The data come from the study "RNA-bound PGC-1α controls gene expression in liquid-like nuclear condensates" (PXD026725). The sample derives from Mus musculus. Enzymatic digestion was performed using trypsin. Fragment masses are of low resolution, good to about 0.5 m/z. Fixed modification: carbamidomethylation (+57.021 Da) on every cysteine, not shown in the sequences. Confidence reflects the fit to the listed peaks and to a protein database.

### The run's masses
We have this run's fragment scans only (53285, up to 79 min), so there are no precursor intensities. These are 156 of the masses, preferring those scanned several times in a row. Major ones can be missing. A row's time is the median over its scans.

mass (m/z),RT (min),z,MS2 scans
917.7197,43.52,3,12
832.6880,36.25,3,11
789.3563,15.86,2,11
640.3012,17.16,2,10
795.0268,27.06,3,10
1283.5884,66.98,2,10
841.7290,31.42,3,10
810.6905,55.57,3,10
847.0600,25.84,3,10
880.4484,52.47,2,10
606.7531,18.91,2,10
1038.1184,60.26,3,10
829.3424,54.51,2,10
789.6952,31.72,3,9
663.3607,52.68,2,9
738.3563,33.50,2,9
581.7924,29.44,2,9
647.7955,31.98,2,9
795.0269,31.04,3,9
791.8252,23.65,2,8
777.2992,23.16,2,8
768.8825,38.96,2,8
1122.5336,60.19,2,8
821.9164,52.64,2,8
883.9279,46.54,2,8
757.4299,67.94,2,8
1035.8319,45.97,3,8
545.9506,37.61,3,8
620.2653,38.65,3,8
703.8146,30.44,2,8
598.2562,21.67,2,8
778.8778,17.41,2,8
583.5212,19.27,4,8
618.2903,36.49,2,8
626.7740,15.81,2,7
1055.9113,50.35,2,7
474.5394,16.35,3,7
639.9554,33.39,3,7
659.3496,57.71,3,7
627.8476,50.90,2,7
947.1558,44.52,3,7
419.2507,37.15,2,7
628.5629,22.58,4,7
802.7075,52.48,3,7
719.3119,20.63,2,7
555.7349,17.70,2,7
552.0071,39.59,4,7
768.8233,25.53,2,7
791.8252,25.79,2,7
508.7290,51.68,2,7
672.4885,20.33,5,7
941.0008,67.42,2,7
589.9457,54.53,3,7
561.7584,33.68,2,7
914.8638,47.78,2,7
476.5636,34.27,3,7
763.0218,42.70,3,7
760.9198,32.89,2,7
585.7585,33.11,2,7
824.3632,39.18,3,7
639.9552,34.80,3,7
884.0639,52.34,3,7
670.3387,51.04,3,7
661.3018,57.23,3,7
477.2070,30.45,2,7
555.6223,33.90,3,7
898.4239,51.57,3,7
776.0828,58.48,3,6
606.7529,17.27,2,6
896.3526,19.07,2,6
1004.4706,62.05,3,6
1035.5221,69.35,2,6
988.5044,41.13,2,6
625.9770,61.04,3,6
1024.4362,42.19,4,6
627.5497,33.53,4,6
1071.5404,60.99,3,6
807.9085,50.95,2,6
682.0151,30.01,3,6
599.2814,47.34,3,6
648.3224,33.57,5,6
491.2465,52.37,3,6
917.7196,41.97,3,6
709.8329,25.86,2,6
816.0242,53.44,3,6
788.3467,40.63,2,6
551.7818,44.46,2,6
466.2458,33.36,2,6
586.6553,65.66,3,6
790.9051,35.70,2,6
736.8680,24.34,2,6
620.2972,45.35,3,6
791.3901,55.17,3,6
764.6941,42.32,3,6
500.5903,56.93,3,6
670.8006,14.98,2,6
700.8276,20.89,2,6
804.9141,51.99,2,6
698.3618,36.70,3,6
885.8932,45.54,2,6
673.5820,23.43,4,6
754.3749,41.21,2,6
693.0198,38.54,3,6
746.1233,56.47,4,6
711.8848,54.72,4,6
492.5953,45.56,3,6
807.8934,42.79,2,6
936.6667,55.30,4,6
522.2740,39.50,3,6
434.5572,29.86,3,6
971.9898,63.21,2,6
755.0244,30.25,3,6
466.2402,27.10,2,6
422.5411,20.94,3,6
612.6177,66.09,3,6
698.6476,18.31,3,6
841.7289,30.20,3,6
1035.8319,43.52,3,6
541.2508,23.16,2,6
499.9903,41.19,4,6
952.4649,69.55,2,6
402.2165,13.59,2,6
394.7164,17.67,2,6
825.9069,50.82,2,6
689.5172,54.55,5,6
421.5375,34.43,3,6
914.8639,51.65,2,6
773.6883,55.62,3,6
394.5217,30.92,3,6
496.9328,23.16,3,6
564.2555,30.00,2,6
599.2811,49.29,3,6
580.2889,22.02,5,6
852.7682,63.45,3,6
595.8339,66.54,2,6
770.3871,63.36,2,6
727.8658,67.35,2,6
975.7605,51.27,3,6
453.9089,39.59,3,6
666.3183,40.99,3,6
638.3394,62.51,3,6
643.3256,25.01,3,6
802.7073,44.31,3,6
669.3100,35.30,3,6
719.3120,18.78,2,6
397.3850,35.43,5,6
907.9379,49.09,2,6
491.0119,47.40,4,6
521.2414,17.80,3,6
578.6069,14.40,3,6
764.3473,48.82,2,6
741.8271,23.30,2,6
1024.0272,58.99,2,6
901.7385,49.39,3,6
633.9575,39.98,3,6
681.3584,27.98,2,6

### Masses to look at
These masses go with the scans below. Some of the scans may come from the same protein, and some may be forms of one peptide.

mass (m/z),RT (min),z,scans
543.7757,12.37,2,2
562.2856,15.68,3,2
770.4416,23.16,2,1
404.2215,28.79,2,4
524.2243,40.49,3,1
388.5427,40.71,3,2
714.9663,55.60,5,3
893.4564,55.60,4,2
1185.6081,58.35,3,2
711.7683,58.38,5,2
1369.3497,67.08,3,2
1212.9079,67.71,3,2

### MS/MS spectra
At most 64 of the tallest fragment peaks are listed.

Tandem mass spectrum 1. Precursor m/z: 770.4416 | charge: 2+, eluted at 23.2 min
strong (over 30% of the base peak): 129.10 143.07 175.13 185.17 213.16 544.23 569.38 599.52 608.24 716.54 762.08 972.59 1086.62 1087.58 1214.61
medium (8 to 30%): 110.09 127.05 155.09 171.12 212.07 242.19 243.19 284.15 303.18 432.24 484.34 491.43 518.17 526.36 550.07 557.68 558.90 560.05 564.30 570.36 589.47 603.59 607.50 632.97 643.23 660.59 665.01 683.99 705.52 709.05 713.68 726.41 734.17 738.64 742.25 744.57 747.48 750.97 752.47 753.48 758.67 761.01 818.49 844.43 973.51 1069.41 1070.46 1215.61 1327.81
Match: LVIKNQQFHKER (almost certain)
From: Non-POU domain-containing octamer-binding protein (Nono, Q99K48)
Annotation: Imm-H = 110.09; y(1) = 175.13; a(2) = 185.17; b(2) = 213.16; y(3) = 432.24; y(8)(2+) = 544.23; y(4) = 569.38; y(9)(2+) = 608.24; y(5) = 716.54; y(6) = 844.43; y(7) = 972.59; y(7)+i = 973.51; y(8) = 1086.62; y(8)+i = 1087.58; y(9) = 1214.61; y(9)+i = 1215.61; y(10) = 1327.81

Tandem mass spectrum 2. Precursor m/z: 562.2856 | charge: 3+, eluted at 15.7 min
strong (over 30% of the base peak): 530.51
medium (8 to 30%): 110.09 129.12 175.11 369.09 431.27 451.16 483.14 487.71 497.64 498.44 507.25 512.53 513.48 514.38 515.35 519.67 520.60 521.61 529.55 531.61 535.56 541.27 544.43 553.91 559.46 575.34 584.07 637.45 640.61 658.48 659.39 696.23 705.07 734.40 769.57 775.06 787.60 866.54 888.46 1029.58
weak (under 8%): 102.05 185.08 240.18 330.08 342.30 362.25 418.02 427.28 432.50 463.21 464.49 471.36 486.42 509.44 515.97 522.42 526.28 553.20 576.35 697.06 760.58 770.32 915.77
Match: M[Oxidation]EELHNQEVQKRK (almost certain)
From: Non-POU domain-containing octamer-binding protein (Nono, Q99K48)
Annotation: Imm-H = 110.09; y(1)-H2O = 129.12; y(5)(2+) = 330.08; y(3) = 431.27; b(8)(2+) = 514.38; y(4) = 559.46; y(9)(2+) = 584.07; y(10)(2+) = 640.61; y(5) = 658.48; y(11)(2+) = 705.07; y(12)-H2O(2+) = 760.58; b(6) = 770.32; y(6) = 787.60; y(7) = 915.77; y(8) = 1029.58

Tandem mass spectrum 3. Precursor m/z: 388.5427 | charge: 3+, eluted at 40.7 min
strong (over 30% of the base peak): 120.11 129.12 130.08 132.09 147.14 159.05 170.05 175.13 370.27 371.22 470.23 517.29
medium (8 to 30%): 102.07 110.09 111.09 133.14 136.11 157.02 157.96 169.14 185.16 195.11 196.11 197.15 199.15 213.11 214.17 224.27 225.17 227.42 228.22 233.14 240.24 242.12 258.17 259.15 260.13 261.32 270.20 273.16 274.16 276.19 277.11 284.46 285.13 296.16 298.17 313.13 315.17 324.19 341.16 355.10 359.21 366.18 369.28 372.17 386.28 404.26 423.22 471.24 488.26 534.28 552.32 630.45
Match: WKALIEM[Oxidation]EK (almost certain)
From: Non-POU domain-containing octamer-binding protein (Nono, Q99K48)
Annotation: y(1)-H2O = 129.12; y(1) = 147.14; Imm-W = 159.05; y(2) = 276.19; b(2) = 315.17; b(6)(2+) = 371.22; b(3) = 386.28; y(3) = 423.22; y(4) = 552.32

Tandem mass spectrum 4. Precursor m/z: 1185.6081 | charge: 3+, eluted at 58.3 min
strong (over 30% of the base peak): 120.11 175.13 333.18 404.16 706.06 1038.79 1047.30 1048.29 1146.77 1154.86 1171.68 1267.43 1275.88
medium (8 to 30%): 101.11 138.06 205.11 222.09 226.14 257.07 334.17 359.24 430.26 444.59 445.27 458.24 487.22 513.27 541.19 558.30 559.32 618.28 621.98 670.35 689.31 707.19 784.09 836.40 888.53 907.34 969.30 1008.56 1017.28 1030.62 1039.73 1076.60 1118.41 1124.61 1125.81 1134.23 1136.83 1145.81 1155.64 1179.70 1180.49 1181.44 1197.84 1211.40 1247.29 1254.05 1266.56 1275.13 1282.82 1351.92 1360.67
Match: FGQAATMEGIGAIGGTPPAFNRPAPGAEFAPNKRR (almost certain)
From: Non-POU domain-containing octamer-binding protein (Nono, Q99K48)
Annotation: Imm-F = 120.11; y(1) = 175.13; b(2) = 205.11; b(3) = 333.18; b(4) = 404.16; b(5)-NH3 = 458.24; b(6)-H2O = 558.30; y(11)(2+) = 621.98; y(5) = 670.35; b(7)-H2O = 689.31; y(13)(2+) = 706.06; y(14)(2+) = 784.09; b(8) = 836.40; y(7) = 888.53; y(27)(3+) = 907.34; y(19)(2+) = 1047.30; y(34)(3+) = 1136.83; y(22)(2+) = 1154.86; parent-H2O(3+) = 1179.70; y(23)(2+) = 1211.40; y(25)(2+) = 1275.13; y(27)(2+) = 1360.67

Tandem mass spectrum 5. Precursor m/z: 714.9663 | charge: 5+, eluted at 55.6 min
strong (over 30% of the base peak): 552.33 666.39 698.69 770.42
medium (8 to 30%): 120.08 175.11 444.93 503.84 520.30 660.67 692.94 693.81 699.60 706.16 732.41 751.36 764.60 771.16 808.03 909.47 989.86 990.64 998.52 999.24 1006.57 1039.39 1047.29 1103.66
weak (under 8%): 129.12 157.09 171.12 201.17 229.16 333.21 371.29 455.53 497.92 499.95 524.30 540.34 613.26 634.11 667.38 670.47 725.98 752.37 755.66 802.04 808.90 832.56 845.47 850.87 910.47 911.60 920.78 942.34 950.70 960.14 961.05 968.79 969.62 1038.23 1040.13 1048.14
Relative to scan 4, the neutral mass is about 15.99 Da heavier. Recurring here: scan 4's b(3), y(1), y(5) and y(19)(2+).
Match: FGQAATM[Oxidation]EGIGAIGGTPPAFNRPAPGAEFAPNKRR (highly likely)
From: Non-POU domain-containing octamer-binding protein (Nono, Q99K48)
Annotation: Imm-F = 120.08; y(1) = 175.11; b(3) = 333.21; y(6)(2+) = 371.29; y(7)(2+) = 444.93; y(18)(3+) = 666.39; y(5) = 670.47; y(19)(3+) = 698.69; y(13)(2+) or b(7)-NH3 = 706.16; y(20)(3+) = 732.41; y(21)(3+) = 751.36; y(22)(3+) = 770.42; y(23)(3+) = 808.03; b(9) = 909.47; b(9)+i = 910.47; y(18)(2+) = 998.52; y(19)(2+) = 1047.29

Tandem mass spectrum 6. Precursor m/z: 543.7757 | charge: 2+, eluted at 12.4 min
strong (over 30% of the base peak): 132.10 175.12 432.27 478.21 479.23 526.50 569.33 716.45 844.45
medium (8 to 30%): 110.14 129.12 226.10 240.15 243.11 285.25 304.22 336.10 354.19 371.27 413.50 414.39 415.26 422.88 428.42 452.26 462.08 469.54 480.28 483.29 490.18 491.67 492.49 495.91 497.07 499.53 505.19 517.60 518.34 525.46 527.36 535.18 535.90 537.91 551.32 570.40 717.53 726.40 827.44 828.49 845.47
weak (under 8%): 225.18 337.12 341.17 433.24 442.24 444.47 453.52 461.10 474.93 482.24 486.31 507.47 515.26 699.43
Compared with scan 1, this peptide measures about 453.33 Da lighter. The peaks in common include that scan's y(1), y(3), y(4), y(5) and y(6).
Match: NQQFHKER (almost certain)
From: Non-POU domain-containing octamer-binding protein (Nono, Q99K48)
Annotation: Imm-H = 110.14; y(1) = 175.12; b(2)-H2O = 225.18; b(2)-NH3 = 226.10; b(2) = 243.11; y(4)(2+) = 285.25; y(2) = 304.22; b(3)-NH3 = 354.19; b(3) = 371.27; y(6)(2+) = 422.88; y(3) = 432.27; y(3)+i = 433.24; b(4) = 518.34; y(4)-H2O = 551.32; y(4) = 569.33; y(4)+i = 570.40; y(5)-NH3 = 699.43; y(5) = 716.45; y(5)+i = 717.53; y(6)-NH3 = 827.44; y(6)-NH3+i = 828.49; y(6) = 844.45; y(6)+i = 845.47

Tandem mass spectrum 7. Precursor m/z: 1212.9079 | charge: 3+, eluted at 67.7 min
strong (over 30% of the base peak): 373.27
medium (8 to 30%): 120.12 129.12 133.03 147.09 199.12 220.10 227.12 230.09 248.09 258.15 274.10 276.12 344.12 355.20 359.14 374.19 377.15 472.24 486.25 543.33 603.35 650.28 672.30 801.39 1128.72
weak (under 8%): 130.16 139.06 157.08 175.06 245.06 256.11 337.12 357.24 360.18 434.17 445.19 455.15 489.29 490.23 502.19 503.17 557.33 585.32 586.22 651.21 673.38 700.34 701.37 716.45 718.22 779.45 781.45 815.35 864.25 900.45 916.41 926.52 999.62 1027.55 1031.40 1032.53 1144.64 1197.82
Match: CSEGSFLLTTFPRPVTVEPMDQLDDEEGLPEK (highly likely)
From: Non-POU domain-containing octamer-binding protein (Nono, Q99K48)
Annotation: Imm-F = 120.12; y(1)-H2O = 129.12; a(1) = 133.03; y(1) = 147.09; a(2) = 220.10; b(2)-H2O = 230.09; b(2) = 248.09; y(2)-H2O = 258.15; y(2) = 276.12; y(3)-H2O = 355.20; b(3)-H2O = 359.14; y(3) = 373.27; y(3)+i = 374.19; b(3) = 377.15; b(4) = 434.17; y(4) = 486.25; b(5)-H2O = 503.17; y(5) = 543.33; b(6)-H2O = 650.28; y(6) = 672.30; b(7) = 781.45; y(7) = 801.39; y(8) = 916.41; y(9) = 1031.40; y(9)+i = 1032.53; y(10) = 1144.64

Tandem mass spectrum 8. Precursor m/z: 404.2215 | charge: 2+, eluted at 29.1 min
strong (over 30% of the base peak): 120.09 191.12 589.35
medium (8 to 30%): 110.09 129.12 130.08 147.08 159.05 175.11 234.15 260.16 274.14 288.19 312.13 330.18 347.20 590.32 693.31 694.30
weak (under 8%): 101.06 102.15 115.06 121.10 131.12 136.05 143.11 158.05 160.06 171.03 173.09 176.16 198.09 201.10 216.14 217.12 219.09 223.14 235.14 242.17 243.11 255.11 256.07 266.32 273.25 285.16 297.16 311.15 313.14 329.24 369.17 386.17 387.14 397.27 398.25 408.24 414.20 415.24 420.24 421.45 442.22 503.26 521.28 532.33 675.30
Match: AFGGQSLK (highly likely)
From: Succinate dehydrogenase [ubiquinone] flavoprotein subunit, mitochondrial (Sdha, Q8K2B3)
Annotation: Imm-F = 120.09; y(1)-H2O = 129.12; y(1) = 147.08; a(2) = 191.12; b(2)-H2O = 201.10; b(2) = 219.09; y(2)-H2O = 242.17; y(2)-NH3 = 243.11; y(2) = 260.16; y(3)-H2O = 329.24; y(3)-NH3 = 330.18; y(3) = 347.20; y(5) = 532.33; y(6) = 589.35; y(6)+i = 590.32

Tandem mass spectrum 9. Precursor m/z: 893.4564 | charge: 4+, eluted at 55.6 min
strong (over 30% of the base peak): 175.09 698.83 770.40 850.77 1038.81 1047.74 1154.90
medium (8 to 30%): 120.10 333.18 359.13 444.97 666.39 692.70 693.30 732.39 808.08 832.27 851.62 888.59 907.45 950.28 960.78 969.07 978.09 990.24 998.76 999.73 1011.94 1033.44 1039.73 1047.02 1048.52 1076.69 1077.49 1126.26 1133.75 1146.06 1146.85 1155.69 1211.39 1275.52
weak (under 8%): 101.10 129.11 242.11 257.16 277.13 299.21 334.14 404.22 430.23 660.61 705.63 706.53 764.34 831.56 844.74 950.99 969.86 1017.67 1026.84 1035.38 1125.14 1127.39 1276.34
Same neutral mass as scan 5, at another charge and at about the same time. Shared peaks include scan 5's y(7)(2+), y(18)(2+), y(18)(3+), y(19)(2+), y(19)(3+), y(20)(3+), y(22)(3+) and y(23)(3+).
Match: FGQAATM[Oxidation]EGIGAIGGTPPAFNRPAPGAEFAPNKRR (almost certain)
From: Non-POU domain-containing octamer-binding protein (Nono, Q99K48)
Annotation: Imm-F = 120.10; y(1) = 175.09; b(3) = 333.18; b(4) = 404.22; y(7)(2+) = 444.97; y(18)(3+) = 666.39; y(19)(3+) = 698.83; y(20)(3+) = 732.39; y(22)(3+) = 770.40; y(23)(3+) = 808.08; y(24)(3+) = 831.56; y(25)(3+) = 850.77; y(7) = 888.59; y(27)(3+) = 907.45; y(17)(2+) or y(28)(3+) = 950.28; y(18)(2+) = 998.76; y(8) = 1017.67; y(19)(2+) = 1047.02; y(21)(2+) = 1126.26; y(22)(2+) = 1154.90; y(23)(2+) = 1211.39; y(25)(2+) = 1275.52

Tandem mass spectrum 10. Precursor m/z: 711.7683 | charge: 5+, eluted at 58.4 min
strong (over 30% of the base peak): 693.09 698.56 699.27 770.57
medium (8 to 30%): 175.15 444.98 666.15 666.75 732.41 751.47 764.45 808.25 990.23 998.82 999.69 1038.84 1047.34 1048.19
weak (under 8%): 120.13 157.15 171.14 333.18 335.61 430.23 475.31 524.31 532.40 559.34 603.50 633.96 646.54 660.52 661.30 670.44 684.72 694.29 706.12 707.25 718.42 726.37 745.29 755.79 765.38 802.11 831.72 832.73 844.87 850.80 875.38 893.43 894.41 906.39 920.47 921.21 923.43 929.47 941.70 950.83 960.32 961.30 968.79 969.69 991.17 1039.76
Same neutral mass as scan 4, in a different charge state and at about the same time. The peaks in common include scan 4's b(3), y(1), y(5) and y(19)(2+).
Match: FGQAATMEGIGAIGGTPPAFNRPAPGAEFAPNKRR (almost certain)
From: Non-POU domain-containing octamer-binding protein (Nono, Q99K48)
Annotation: y(1) = 175.15; b(3) = 333.18; y(7)(2+) = 444.98; b(5) = 475.31; y(18)(3+) = 666.15; y(5) = 670.44; y(19)(3+) = 698.56; y(20)(3+) = 732.41; y(21)(3+) = 751.47; y(22)-H2O(3+) or y(22)-NH3(3+) = 764.45; y(22)(3+) = 770.57; a(8) or y(23)(3+) = 808.25; b(9)-H2O = 875.38; b(9) = 893.43; b(9)+i = 894.41; y(18)(2+) = 998.82; y(19)(2+) = 1047.34

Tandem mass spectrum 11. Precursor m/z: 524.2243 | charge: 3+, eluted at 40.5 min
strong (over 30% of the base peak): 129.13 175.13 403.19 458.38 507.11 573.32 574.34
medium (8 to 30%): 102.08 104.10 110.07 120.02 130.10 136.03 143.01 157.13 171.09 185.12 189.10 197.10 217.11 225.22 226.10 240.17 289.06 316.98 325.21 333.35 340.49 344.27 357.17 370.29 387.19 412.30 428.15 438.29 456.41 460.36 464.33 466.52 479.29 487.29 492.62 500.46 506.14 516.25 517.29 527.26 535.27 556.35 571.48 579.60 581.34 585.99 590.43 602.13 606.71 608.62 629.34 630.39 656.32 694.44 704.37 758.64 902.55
Match: MGQM[Oxidation]AM[Oxidation]GGAMGINNR (more likely than not) / M[Oxidation]GQMAM[Oxidation]GGAMGINNR (less likely) / MGQM[Oxidation]AMGGAM[Oxidation]GINNR (less likely)
From: Non-POU domain-containing octamer-binding protein (Nono, Q99K48)
Annotation (top candidate): Imm-M = 104.10; y(1)-H2O = 157.13; b(2)-H2O = 171.09; y(1) = 175.13; b(2) = 189.10; y(2) or a(3) = 289.06; b(7)(2+) = 370.29; y(3) = 403.19; y(4) = 516.25; b(5) = 535.27; y(5) = 573.32; y(5)+i = 574.34; y(6) = 704.37

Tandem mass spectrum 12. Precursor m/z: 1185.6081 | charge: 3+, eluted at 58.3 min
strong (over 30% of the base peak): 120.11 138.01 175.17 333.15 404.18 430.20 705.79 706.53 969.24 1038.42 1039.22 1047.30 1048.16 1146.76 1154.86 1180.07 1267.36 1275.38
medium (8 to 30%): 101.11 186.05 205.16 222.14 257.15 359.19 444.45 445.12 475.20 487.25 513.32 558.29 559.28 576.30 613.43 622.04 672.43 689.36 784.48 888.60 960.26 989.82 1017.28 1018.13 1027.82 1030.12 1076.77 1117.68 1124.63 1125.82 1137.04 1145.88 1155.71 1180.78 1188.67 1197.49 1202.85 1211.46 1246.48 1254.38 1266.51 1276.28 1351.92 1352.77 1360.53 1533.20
The same precursor as scan 4 and at about the same time. Recurring here: that scan's y(7), y(11)(2+), y(13)(2+), y(19)(2+), y(22)(2+), y(23)(2+), y(25)(2+) and y(27)(2+).
Match: FGQAATMEGIGAIGGTPPAFNRPAPGAEFAPNKRR (almost certain)
From: Non-POU domain-containing octamer-binding protein (Nono, Q99K48)
Annotation: Imm-F = 120.11; y(1) = 175.17; b(2) = 205.16; b(3) = 333.15; b(4) = 404.18; b(5) = 475.20; b(6)-H2O = 558.29; b(6) = 576.30; y(11)(2+) = 622.04; b(7)-H2O = 689.36; y(13)(2+) = 705.79; y(7) = 888.60; y(30)(3+) = 1027.82; y(19)(2+) = 1047.30; y(22)(2+) = 1154.86; y(23)(2+) = 1211.46; y(24)(2+) = 1246.48; y(25)(2+) = 1275.38; y(27)(2+) = 1360.53

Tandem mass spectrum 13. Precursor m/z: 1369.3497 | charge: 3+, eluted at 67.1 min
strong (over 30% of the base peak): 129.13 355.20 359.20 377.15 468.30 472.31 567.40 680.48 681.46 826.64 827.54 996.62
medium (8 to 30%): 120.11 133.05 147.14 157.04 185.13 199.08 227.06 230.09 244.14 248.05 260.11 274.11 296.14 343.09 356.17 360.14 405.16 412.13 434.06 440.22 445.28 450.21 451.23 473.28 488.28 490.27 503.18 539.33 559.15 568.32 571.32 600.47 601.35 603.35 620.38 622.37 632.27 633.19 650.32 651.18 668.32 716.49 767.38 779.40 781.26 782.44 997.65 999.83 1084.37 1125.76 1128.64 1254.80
Against scan 7, this peptide measures about 469.33 Da heavier. Recurring here: that scan's b(2), b(3), b(4), b(7) and y(1).
Match: CSEGSFLLTTFPRPVTVEPM[Oxidation]DQLDDEEGLPEKLVIK (highly likely)
From: Non-POU domain-containing octamer-binding protein (Nono, Q99K48)
Annotation: Imm-F = 120.11; y(1)-H2O = 129.13; a(1) = 133.05; y(1) = 147.14; b(2)-H2O = 230.09; b(2) = 248.05; y(2) = 260.11; y(3) = 359.20; b(3) = 377.15; b(4) = 434.06; y(4) = 472.31; y(4)+i = 473.28; b(5)-H2O = 503.18; y(5) = 600.47; b(6) = 668.32; b(7) = 781.26; y(7) = 826.64; y(7)+i = 827.54; y(9) = 996.62; y(9)+i = 997.65; y(10) = 1125.76; y(11) = 1254.80

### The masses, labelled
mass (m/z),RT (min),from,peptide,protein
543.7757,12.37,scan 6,NQQFHKER,Nono
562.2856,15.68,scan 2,M[Oxidation]EELHNQEVQKRK,Nono
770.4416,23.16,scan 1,LVIKNQQFHKER,Nono
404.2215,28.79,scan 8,AFGGQSLK,Sdha
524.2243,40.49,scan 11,MGQM[Oxidation]AM[Oxidation]GGAMGINNR (site uncertain),Nono
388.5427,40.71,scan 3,WKALIEM[Oxidation]EK,Nono
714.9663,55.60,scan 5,FGQAATM[Oxidation]EGIGAIGGTPPAFNRPAPGAEFAPNKRR,Nono
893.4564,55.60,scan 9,FGQAATM[Oxidation]EGIGAIGGTPPAFNRPAPGAEFAPNKRR,Nono
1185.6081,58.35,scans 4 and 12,FGQAATMEGIGAIGGTPPAFNRPAPGAEFAPNKRR,Nono
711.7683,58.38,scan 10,FGQAATMEGIGAIGGTPPAFNRPAPGAEFAPNKRR,Nono
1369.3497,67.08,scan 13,CSEGSFLLTTFPRPVTVEPM[Oxidation]DQLDDEEGLPEKLVIK,Nono
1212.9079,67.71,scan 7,CSEGSFLLTTFPRPVTVEPMDQLDDEEGLPEK,Nono

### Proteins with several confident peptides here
- Scans 1, 2, 3, 4, 5, 6, 7, 9, 10, 11, 12 and 13: 8 peptides of Non-POU domain-containing octamer-binding protein (Nono, Q99K48). These scans cover residues 210-253, 273-281, 328-340, 386-400 and 437-471 of its 473 residues.